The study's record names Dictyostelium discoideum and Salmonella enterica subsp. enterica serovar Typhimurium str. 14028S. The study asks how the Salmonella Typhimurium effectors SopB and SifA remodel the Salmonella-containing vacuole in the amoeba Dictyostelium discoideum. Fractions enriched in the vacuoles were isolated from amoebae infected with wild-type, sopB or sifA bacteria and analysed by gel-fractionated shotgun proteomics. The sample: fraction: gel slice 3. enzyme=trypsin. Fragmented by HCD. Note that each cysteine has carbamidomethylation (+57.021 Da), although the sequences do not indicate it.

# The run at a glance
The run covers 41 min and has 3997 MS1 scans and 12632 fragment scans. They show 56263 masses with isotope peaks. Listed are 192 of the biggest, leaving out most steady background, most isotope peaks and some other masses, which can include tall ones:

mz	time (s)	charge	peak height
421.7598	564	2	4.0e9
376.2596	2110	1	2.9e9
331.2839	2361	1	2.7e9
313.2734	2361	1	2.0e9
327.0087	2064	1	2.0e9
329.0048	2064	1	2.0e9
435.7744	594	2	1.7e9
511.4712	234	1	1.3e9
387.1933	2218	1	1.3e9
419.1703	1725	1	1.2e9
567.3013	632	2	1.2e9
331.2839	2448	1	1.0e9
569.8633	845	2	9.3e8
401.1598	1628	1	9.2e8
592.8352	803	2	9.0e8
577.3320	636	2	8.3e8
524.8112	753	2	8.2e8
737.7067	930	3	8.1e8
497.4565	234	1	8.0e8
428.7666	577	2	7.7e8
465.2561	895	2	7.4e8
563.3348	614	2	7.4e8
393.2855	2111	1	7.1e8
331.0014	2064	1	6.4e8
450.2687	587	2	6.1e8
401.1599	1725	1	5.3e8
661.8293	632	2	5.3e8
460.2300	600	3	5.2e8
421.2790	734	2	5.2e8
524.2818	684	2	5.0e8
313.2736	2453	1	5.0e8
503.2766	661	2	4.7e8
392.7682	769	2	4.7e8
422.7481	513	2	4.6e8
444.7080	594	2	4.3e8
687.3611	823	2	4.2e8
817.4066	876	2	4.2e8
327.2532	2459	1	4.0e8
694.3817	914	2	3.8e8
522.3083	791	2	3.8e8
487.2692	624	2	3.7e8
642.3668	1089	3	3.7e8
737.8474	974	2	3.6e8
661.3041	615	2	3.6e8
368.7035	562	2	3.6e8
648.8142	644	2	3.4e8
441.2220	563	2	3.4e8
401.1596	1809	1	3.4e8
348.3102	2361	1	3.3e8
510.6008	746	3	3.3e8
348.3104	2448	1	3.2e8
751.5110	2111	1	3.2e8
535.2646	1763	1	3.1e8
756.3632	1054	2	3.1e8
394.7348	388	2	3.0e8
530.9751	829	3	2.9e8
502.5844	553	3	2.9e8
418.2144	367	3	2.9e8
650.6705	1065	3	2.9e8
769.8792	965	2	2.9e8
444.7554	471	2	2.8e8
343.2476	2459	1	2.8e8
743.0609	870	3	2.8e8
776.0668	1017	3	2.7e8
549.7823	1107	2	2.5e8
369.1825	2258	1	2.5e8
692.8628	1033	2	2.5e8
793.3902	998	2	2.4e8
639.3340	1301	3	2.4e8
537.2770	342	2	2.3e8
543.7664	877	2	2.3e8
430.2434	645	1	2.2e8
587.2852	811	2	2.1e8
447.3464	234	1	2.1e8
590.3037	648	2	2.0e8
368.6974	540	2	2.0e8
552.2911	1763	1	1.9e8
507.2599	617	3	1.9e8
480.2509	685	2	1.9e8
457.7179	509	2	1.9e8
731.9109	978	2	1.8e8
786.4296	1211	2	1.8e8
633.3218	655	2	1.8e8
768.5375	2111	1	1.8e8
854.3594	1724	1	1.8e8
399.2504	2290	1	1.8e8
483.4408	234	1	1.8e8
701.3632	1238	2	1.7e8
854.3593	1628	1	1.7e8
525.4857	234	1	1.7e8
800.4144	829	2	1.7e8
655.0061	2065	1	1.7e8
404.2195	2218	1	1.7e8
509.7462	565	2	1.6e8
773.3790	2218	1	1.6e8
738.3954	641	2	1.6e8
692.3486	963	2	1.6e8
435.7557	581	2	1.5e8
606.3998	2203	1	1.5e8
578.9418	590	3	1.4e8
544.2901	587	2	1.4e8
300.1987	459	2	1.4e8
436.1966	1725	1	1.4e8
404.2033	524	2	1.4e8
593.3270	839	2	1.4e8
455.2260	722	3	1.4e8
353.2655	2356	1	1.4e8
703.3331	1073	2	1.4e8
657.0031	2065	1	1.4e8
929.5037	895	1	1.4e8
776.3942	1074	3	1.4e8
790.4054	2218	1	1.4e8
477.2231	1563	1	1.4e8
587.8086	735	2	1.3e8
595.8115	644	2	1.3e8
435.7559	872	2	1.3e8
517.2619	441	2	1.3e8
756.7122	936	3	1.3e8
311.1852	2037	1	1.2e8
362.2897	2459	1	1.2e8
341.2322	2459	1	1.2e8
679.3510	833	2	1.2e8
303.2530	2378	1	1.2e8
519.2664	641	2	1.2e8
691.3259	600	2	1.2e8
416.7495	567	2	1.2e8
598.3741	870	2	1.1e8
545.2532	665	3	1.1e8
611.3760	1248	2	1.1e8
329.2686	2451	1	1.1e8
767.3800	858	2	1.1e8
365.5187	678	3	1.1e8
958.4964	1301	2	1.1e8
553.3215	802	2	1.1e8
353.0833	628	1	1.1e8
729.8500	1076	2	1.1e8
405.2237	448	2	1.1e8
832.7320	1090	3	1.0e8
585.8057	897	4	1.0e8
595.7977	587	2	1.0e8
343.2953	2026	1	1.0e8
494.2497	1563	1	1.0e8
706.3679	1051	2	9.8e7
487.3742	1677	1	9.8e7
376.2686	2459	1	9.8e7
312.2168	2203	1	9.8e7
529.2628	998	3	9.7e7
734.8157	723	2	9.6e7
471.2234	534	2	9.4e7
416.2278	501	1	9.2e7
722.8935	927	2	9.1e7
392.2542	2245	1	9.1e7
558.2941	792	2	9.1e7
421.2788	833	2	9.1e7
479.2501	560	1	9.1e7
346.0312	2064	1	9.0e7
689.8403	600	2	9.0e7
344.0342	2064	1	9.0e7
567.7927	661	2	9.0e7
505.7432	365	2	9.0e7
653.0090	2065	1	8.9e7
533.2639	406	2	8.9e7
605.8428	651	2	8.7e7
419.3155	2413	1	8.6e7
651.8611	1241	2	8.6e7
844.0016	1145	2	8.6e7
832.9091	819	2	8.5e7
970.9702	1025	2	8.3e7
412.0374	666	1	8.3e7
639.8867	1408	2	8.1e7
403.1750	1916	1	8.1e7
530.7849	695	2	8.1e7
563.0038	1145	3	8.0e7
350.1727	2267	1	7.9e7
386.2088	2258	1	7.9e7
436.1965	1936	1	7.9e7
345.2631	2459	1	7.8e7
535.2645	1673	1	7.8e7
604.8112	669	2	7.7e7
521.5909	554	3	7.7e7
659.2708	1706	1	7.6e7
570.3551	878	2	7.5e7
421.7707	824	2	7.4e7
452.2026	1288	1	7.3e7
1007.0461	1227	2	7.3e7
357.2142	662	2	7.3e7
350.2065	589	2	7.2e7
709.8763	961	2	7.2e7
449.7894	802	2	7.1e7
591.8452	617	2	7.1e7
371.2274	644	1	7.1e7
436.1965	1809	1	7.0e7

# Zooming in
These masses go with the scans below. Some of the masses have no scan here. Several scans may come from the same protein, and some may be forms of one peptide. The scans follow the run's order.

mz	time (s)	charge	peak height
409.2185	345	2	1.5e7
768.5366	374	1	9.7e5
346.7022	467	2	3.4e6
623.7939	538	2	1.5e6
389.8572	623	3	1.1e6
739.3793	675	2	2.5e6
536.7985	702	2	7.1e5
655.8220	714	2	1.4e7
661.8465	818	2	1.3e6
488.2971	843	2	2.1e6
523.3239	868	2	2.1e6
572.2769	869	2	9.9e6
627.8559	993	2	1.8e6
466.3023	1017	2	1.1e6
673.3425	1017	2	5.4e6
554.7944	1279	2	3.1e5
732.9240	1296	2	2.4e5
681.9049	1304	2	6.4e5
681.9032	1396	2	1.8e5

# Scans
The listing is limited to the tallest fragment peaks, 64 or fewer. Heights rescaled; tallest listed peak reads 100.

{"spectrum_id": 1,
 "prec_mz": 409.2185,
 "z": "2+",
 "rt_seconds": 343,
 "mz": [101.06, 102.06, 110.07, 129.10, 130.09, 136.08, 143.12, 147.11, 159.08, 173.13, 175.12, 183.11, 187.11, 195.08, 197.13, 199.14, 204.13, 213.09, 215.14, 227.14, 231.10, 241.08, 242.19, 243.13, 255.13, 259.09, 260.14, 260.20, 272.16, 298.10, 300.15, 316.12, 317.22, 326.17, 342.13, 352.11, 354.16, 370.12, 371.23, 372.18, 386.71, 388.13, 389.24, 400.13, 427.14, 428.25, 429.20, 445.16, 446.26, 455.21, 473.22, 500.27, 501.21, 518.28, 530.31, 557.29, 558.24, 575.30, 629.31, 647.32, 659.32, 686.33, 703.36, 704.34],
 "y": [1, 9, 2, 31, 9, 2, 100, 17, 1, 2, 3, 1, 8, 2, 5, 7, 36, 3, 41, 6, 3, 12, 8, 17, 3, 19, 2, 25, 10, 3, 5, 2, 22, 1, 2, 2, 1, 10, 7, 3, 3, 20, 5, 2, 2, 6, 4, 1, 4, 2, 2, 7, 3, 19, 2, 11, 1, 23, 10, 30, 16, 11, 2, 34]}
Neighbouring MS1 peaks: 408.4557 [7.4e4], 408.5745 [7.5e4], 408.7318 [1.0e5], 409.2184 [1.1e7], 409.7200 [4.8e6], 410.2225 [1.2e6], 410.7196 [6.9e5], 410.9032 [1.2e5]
Match: EIEGEIK [leaning]; IEEGEIK [doubtful]
These differ by one swap of neighbours.
Fragment assignments for the first candidate: {"215.14": "a2", "129.10": "y1-H2O", "260.20": "y2", "575.30": "y5", "147.11": "y1", "243.13": "b2", "557.29": "y5-H2O", "102.06": "a1", "130.09": "y1-NH3", "242.19": "y2-H2O", "371.23": "y3-H2O", "428.25": "y4-H2O", "300.15": "int. IEG", "389.24": "y3", "446.26": "y4", "429.20": "b4", "298.10": "int. EGE-H2O", "372.18": "b3", "316.12": "int. EGE", "558.24": "b5", "354.16": "b3-H2O"}

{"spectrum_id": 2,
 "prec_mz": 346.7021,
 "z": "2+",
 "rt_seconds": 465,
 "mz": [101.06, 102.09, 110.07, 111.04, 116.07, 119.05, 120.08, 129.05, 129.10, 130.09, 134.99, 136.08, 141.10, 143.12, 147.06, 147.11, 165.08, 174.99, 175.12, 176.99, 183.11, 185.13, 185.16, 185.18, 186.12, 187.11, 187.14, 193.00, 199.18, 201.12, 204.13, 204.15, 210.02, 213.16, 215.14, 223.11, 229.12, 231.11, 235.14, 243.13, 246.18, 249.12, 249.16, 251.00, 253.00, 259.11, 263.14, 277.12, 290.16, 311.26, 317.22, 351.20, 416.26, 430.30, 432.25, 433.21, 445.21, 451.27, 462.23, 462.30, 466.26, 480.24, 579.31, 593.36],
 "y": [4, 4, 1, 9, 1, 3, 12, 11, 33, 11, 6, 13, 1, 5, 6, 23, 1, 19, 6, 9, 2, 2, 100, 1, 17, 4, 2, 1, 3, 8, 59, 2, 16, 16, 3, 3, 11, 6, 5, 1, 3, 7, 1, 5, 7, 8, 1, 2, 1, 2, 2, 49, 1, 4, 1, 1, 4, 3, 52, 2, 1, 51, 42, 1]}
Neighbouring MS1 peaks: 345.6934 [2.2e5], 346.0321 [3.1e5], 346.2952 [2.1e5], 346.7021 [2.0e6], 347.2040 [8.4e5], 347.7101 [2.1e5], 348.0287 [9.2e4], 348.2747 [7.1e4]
Match: none found

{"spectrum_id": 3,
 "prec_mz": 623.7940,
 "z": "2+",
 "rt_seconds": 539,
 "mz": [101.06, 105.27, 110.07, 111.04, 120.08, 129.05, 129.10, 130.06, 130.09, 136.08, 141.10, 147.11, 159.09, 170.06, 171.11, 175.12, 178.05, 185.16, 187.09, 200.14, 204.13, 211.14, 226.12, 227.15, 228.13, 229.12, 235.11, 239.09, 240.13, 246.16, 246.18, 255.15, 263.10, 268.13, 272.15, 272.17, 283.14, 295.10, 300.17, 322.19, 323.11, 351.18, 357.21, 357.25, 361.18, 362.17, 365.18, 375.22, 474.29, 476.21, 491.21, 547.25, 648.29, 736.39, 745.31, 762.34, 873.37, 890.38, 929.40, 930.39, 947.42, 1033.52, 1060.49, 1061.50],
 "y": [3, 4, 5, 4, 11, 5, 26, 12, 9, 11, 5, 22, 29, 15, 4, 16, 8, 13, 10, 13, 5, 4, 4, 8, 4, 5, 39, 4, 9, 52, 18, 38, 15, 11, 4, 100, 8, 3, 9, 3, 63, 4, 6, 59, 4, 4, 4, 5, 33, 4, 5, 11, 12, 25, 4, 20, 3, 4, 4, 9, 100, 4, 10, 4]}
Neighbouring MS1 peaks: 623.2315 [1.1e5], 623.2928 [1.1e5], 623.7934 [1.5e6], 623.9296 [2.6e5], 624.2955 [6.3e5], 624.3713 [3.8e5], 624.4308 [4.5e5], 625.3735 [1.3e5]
Match: WIGQNTADDAR [confident]
Fragment assignments: {"272.17": "a2", "947.42": "y9", "246.16": "y2", "159.09": "imm. W", "762.34": "y7", "175.12": "y1", "648.29": "y6", "547.25": "y5", "300.17": "b2", "930.39": "y9-NH3", "476.21": "y4", "361.18": "y3", "745.31": "y7-NH3", "171.11": "int. IG", "929.40": "y9-H2O", "873.37": "y8-NH3"}

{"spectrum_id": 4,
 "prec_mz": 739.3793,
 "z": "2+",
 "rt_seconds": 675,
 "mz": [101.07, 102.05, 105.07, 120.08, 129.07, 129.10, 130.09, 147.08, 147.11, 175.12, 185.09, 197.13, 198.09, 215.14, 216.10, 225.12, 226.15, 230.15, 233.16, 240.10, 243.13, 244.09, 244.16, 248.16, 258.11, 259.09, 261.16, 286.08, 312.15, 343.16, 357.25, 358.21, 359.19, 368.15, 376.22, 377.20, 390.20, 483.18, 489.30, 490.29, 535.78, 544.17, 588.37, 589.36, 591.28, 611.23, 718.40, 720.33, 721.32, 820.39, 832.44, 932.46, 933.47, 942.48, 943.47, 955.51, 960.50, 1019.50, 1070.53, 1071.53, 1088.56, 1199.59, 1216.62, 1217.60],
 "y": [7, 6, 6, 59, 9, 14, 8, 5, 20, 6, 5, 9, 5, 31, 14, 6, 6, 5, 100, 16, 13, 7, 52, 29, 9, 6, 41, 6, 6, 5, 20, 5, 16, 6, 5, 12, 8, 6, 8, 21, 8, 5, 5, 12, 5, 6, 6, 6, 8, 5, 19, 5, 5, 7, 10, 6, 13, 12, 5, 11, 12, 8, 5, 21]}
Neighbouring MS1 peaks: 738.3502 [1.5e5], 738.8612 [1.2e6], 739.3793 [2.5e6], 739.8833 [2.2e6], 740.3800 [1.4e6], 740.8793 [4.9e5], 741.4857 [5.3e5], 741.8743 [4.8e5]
Match: FLEQQNQ[Deamidated]VLETK [fairly confident]; FLEQQN[Deamidated]QVLETK [doubtful]
These differ only in where the modification sits.
Fragment assignments for the first candidate: {"233.16": "a2", "120.08": "imm. F", "261.16": "b2", "215.14": "int. LE-CO", "248.16": "y2", "490.29": "y4", "1217.60": "y10", "147.11": "y1", "832.44": "y7", "240.10": "int. EQ-H2O", "359.19": "y3-H2O", "129.10": "y1-H2O", "216.10": "int. NQ[Deamidated]-CO", "960.50": "y8", "243.13": "int. LE", "1088.56": "y9", "377.20": "y3", "589.36": "y5", "1071.53": "y9-NH3", "943.47": "y8-NH3", "258.11": "int. EQ", "390.20": "b3", "535.78": "y9-H2O++", "130.09": "y1-NH3", "1199.59": "y10-H2O", "942.48": "y8-H2O", "101.07": "imm. Q", "244.09": "int. NQ[Deamidated]", "102.05": "imm. E", "225.12": "int. LE-H2O", "718.40": "y6", "343.16": "int. NQ[Deamidated]V", "230.15": "y2-H2O", "1070.53": "y9-H2O"}

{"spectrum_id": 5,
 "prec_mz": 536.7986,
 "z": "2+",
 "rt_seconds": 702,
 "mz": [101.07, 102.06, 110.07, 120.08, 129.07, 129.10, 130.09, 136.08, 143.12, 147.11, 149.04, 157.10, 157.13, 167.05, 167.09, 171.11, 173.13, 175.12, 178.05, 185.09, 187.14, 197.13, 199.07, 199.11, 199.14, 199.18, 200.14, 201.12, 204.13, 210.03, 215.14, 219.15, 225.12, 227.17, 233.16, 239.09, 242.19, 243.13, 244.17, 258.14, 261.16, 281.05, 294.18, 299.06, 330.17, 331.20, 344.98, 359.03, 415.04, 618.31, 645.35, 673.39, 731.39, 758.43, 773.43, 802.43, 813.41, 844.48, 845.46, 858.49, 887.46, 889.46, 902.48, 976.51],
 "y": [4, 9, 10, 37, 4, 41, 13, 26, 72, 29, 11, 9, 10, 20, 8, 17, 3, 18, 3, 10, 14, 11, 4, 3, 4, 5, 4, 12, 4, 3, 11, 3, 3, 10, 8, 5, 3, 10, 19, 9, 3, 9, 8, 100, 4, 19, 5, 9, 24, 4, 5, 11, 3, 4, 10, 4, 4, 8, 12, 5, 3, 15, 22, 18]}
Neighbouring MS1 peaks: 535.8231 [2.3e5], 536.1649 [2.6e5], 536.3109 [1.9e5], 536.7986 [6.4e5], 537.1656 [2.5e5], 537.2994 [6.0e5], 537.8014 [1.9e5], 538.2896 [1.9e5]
Match: GIESLEISPK [confident]
Fragment assignments: {"143.12": "a2", "129.10": "y1-H2O", "147.11": "y1", "902.48": "y8", "244.17": "y2", "331.20": "y3", "171.11": "b2", "130.09": "y1-NH3", "773.43": "y7", "102.06": "imm. E", "330.17": "int. IES"}

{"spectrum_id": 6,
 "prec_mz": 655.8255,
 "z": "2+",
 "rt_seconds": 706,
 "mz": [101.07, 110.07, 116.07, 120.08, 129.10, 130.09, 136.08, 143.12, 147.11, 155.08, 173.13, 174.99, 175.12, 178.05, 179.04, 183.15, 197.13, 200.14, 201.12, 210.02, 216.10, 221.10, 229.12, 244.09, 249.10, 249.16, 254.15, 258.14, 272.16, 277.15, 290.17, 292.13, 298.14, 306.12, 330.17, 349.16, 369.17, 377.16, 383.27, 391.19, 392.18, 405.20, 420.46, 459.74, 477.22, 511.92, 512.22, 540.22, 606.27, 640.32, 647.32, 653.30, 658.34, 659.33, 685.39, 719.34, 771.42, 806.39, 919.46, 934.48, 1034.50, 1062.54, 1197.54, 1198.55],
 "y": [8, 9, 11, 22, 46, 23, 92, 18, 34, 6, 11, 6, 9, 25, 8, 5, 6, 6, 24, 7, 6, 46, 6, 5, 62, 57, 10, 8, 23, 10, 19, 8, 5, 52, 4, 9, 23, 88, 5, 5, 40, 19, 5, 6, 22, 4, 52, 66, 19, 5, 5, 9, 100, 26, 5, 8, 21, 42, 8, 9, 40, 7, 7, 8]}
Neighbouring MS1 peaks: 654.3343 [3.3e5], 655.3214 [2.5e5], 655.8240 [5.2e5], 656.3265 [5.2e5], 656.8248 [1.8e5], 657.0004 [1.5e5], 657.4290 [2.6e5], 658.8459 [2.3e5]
Match: IYDISIESQDK [confident]
Fragment assignments: {"136.08": "imm. Y", "249.16": "a2", "129.10": "y1-H2O", "806.39": "y7", "1034.50": "y9", "392.18": "b3", "147.11": "y1", "130.09": "y1-NH3", "477.22": "y4", "606.27": "y5", "277.15": "b2", "919.46": "y8", "101.07": "imm. Q", "1198.55": "y10 M+1", "1197.54": "y10", "647.32": "p-NH3++", "330.17": "int. SIE"}

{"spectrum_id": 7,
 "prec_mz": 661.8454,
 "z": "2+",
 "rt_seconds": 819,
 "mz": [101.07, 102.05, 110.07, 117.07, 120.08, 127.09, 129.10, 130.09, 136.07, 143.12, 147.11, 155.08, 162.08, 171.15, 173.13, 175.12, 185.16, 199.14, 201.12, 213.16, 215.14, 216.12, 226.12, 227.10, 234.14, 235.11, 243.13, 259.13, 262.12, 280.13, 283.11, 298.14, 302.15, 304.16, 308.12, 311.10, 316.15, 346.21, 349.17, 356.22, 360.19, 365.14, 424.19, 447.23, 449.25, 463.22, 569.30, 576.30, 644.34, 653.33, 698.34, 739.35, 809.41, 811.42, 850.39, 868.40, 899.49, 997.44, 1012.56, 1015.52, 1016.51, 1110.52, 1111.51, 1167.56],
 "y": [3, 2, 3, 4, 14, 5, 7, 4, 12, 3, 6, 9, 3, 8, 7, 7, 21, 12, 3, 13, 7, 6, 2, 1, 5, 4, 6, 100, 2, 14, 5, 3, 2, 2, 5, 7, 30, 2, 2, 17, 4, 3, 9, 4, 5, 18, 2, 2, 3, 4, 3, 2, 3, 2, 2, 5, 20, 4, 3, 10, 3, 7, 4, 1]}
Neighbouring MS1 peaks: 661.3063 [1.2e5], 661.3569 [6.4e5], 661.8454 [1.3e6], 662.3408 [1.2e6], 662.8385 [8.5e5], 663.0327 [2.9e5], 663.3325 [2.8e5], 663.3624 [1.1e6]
Match: LVLEEYNIDSK [confident]
Fragment assignments: {"185.16": "a2", "213.16": "b2", "136.07": "imm. Y", "1110.52": "y9", "129.10": "y1-H2O", "147.11": "y1", "868.40": "y7", "234.14": "y2", "130.09": "y1-NH3", "997.44": "y8", "653.33": "p-NH3++", "576.30": "y5", "739.35": "y6", "349.17": "y3", "850.39": "y7-H2O", "102.05": "imm. E"}

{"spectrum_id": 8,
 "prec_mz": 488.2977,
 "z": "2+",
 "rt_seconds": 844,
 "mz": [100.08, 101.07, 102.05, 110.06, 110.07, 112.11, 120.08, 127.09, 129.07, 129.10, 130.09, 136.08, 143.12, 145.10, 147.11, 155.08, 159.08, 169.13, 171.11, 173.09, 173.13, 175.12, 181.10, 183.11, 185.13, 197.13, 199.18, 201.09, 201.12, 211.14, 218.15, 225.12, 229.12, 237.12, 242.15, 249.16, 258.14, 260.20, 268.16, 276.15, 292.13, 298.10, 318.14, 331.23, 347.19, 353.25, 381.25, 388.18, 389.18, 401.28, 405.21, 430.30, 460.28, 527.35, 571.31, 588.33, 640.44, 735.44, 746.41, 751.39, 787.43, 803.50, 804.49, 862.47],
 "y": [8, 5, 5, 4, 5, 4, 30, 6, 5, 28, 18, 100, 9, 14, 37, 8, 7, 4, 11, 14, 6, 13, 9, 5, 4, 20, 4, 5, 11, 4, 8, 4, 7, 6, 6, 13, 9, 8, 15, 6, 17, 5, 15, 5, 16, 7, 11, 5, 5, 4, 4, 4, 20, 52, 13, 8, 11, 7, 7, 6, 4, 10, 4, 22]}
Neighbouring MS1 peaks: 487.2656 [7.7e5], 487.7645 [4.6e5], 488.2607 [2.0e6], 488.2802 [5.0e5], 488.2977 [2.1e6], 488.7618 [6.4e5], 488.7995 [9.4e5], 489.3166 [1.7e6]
Match: ATYIPGLLK [fairly confident]
Fragment assignments: {"136.08": "imm. Y", "527.35": "y5", "147.11": "y1", "129.10": "y1-H2O", "130.09": "y1-NH3", "268.16": "int. IPG", "318.14": "b3-H2O", "145.10": "a2", "173.09": "b2", "640.44": "y6", "381.25": "int. IPGL", "803.50": "y7", "260.20": "y2", "155.08": "b2-H2O", "430.30": "y4"}

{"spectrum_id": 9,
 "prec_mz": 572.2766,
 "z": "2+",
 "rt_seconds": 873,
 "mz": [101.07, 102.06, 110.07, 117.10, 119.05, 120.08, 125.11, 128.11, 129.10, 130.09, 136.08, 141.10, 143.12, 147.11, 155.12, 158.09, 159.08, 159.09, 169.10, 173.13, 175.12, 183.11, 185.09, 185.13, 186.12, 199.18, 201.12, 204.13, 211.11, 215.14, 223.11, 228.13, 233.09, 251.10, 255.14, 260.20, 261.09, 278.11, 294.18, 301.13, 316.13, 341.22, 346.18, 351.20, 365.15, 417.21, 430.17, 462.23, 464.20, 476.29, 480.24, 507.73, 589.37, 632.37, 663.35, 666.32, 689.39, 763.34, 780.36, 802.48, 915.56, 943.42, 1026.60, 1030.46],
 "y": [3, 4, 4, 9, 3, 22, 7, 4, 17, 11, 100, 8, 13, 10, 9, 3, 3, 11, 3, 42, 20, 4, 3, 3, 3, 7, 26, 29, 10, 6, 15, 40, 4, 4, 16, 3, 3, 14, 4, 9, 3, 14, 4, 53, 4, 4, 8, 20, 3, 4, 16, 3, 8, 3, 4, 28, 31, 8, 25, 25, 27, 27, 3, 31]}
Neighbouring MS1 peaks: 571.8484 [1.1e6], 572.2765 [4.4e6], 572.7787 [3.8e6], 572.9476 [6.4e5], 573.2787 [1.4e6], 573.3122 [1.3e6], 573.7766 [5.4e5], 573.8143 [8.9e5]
Match: no peptide assigned

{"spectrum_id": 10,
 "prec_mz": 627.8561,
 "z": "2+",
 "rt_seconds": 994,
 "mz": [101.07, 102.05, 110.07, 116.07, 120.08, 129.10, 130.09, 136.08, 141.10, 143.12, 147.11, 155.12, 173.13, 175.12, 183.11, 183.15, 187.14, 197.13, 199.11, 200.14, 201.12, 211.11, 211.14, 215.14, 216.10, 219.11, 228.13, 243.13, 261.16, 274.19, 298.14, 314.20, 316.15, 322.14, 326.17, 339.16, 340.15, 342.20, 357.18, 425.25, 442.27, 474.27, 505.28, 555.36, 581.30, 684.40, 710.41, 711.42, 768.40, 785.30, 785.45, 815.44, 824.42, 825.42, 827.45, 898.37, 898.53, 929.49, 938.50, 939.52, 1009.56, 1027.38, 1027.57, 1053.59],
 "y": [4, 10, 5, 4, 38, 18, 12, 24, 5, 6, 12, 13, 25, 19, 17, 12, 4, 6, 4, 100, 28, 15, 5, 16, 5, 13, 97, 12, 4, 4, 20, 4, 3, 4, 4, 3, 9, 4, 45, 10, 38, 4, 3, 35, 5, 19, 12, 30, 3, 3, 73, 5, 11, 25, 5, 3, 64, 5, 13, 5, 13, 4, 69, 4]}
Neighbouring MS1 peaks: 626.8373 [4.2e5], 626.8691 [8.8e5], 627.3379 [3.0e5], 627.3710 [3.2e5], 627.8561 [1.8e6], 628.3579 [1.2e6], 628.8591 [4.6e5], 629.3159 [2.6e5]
Match: NLEITELPIGR [confident]
Fragment assignments: {"200.14": "a2", "228.13": "b2", "785.45": "y7", "1027.57": "y9", "898.53": "y8", "357.18": "b3", "442.27": "y4", "555.36": "y5", "175.12": "y1", "684.40": "y6", "215.14": "int. IT", "211.11": "b2-NH3", "1009.56": "y9-H2O", "243.13": "int. LE", "183.15": "int. LP-CO", "102.05": "imm. E", "425.25": "y4-NH3", "340.15": "b3-NH3", "197.13": "int. IT-H2O", "211.14": "int. LP", "187.14": "int. IT-CO", "505.28": "y9-H2O++", "339.16": "b3-H2O"}

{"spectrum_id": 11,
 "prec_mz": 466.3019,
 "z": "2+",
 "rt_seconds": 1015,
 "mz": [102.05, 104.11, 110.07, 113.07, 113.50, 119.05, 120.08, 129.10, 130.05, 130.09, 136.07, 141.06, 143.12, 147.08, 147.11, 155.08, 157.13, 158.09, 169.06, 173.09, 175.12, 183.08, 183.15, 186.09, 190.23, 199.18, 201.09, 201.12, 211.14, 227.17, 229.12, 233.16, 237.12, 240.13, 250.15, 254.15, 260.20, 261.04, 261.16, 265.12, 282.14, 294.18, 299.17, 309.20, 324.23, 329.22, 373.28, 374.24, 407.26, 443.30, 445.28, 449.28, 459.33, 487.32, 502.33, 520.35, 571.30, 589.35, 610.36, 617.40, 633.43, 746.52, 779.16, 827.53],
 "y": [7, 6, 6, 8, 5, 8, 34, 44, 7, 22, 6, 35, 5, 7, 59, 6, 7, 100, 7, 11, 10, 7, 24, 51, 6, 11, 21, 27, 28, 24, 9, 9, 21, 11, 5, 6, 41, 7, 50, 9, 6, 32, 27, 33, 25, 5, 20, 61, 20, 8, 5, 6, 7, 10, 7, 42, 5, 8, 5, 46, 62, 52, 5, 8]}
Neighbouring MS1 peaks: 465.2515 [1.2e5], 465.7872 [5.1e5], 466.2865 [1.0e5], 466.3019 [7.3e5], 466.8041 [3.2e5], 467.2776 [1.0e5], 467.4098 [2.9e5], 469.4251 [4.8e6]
Match: NAILFIIK [confident]
Fragment assignments: {"158.09": "a2", "633.43": "y5", "374.24": "int. ILF", "147.11": "y1", "746.52": "y6", "186.09": "b2", "261.16": "int. LF", "129.10": "y1-H2O", "520.35": "y4", "260.20": "y2", "120.08": "imm. F", "299.17": "b3", "227.17": "int. IL", "130.09": "y1-NH3", "373.28": "y3", "199.18": "int. IL-CO", "487.32": "int. ILFI", "233.16": "int. LF-CO", "169.06": "b2-NH3", "282.14": "b3-NH3", "445.28": "int. AILF"}

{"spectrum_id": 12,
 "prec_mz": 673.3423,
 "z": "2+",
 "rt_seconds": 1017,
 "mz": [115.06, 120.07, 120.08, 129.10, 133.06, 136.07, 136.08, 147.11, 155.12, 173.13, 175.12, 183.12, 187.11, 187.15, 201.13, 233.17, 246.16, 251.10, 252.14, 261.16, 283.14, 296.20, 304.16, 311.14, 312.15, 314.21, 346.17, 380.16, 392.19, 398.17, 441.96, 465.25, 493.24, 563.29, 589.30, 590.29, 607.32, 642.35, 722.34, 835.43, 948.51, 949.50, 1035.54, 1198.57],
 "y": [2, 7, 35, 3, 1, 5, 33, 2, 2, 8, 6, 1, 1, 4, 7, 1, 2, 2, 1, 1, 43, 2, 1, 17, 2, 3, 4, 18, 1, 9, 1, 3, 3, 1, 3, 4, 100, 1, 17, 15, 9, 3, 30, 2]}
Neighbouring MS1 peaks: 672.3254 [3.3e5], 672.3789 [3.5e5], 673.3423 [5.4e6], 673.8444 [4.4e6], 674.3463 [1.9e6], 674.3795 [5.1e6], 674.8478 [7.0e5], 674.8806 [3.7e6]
Match: FYSLLDPTYAR [confident]
Fragment assignments: {"607.32": "y5", "283.14": "a2", "1035.54": "y9", "380.16": "b3-H2O", "722.34": "y6", "311.14": "b2", "835.43": "y7", "398.17": "b3", "948.51": "y8", "590.29": "y5-NH3", "493.24": "b4-H2O", "589.30": "y5-H2O", "246.16": "y2", "304.16": "y5++", "392.19": "y3-NH3"}

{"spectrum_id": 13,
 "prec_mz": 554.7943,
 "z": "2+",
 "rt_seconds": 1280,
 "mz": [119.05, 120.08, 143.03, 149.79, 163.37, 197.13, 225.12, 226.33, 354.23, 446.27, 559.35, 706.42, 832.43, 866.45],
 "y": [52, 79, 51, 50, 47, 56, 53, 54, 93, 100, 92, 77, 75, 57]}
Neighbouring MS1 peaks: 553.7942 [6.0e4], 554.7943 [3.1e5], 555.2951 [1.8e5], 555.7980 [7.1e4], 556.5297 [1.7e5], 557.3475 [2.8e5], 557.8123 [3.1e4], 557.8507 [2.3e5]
Match: ELCFLWLK [leaning]
Fragment assignments: {"446.27": "y3", "559.35": "y4", "120.08": "imm. F", "706.42": "y5", "866.45": "y6", "225.12": "b2-H2O"}

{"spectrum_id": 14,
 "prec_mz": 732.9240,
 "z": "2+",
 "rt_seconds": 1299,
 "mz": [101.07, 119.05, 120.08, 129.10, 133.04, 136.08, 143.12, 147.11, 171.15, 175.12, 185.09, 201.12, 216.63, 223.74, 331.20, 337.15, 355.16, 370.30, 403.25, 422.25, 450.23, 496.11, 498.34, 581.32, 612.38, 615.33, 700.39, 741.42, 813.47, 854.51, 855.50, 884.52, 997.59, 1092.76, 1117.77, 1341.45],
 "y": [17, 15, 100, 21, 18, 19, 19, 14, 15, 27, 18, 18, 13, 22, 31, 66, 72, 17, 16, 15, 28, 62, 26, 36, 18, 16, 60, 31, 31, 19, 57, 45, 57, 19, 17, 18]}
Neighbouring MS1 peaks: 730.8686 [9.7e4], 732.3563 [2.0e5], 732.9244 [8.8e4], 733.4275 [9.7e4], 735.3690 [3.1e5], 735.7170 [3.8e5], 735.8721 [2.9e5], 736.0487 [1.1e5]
Match: [Gln->pyro-Glu]-QAATILALGIQASPK [confident]
Fragment assignments: {"355.16": "b4", "337.15": "b4-H2O", "700.39": "y7", "997.59": "y10", "884.52": "y9", "581.32": "b6", "331.20": "y3", "813.47": "y8", "450.23": "b5-H2O", "129.10": "y1-H2O", "185.09": "int. SP", "101.07": "imm. Q", "147.11": "y1"}

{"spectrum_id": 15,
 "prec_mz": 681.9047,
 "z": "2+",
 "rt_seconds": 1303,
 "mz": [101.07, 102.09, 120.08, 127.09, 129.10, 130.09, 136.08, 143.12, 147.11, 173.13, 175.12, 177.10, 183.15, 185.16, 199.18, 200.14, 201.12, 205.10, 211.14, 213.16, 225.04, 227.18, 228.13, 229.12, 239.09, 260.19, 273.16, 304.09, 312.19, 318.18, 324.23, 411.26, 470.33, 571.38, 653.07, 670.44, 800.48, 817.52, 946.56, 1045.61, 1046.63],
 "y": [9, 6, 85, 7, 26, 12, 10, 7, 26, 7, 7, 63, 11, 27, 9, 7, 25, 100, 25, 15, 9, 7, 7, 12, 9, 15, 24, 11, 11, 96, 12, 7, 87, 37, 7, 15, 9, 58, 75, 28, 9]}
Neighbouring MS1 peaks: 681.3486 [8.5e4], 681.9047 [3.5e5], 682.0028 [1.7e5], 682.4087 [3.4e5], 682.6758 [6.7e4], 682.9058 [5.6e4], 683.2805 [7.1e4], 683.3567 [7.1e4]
Match: GFLVEFVTPIIK [confident]
Fragment assignments: {"205.10": "b2", "318.18": "b3", "470.33": "y4", "120.08": "imm. F", "946.56": "y8", "177.10": "a2", "817.52": "y7", "571.38": "y5", "1045.61": "y9", "185.16": "int. LV-CO", "147.11": "y1", "129.10": "y1-H2O", "211.14": "int. PI", "201.12": "int. VT", "670.44": "y6", "260.19": "y2", "213.16": "int. LV", "324.23": "int. PII", "130.09": "y1-NH3", "229.12": "int. VE", "183.15": "int. PI-CO", "312.19": "int. TPI", "800.48": "y7-NH3", "199.18": "int. II-CO", "173.13": "int. VT-CO", "227.18": "int. II", "411.26": "int. VTPI"}

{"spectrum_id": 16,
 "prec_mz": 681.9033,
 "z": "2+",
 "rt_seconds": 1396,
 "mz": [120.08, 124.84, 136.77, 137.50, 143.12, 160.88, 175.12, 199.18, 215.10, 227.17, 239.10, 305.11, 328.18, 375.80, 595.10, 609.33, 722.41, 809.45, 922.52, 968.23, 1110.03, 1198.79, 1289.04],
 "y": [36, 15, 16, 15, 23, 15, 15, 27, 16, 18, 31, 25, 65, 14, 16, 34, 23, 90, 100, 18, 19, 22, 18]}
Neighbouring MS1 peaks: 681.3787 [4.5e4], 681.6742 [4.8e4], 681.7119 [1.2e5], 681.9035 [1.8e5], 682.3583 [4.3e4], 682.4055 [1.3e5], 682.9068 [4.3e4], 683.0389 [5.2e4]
Match: VDLILSLASLYR [confident]
Fragment assignments: {"922.52": "y8", "809.45": "y7", "328.18": "b3", "609.33": "y5", "199.18": "int. LI-CO", "722.41": "y6", "227.17": "int. LI", "215.10": "b2", "175.12": "y1"}

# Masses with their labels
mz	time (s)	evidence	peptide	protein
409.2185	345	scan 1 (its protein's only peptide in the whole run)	EIEGEIK (uncertain)	Uncharacterized protein (Q55DJ0), if the peptide is right (rests on one peptide)
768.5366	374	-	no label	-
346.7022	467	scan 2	no label	-
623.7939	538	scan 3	WIGQNTADDAR	stt3
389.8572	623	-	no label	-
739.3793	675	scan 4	FLEQQNQ[Deamidated]VLETK (site uncertain)	-
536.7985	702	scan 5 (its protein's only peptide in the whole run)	GIESLEISPK	tRNA/rRNA methyltransferase SpoU type domain-containing protein (Q552S2) (rests on one peptide)
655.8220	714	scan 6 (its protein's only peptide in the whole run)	IYDISIESQDK	EGF-like domain-containing protein (Q54PD6) (rests on one peptide)
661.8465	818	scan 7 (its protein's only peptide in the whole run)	LVLEEYNIDSK	Seven transmembrane domain protein (Q54LQ7) (rests on one peptide)
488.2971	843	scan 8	ATYIPGLLK	top2mt
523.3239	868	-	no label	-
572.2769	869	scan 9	no label	-
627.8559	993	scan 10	NLEITELPIGR	top2mt
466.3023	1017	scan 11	NAILFIIK	Uncharacterized protein (Q54T96)
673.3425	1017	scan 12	FYSLLDPTYAR	stt3
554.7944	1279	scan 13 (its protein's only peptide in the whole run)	ELCFLWLK (uncertain)	USP domain-containing protein (Q54DT4), if the peptide is right (rests on one peptide)
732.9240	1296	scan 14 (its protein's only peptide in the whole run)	[Gln->pyro-Glu]-QAATILALGIQASPK	prpf6 (rests on one peptide)
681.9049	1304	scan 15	GFLVEFVTPIIK	top2mt
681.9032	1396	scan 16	VDLILSLASLYR	Uncharacterized protein (Q54T96)

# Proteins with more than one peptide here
- Scans 3 and 12: 2 peptides of Dolichyl-diphosphooligosaccharide--protein glycosyltransferase subunit STT3 (stt3, Q54NM9). These scans cover residues 354-364 and 527-537 of its 714 residues.
- Scans 8, 10 and 15: 3 peptides of DNA topoisomerase 2, mitochondrial (top2mt, P90520). These scans cover residues 167-175, 673-684 and 1014-1024 of its 1284 residues.
- Scans 11 and 16: 2 peptides of Uncharacterized protein (DDB_G0281909, Q54T96). These scans cover residues 113-120 and 192-203 of its 611 residues.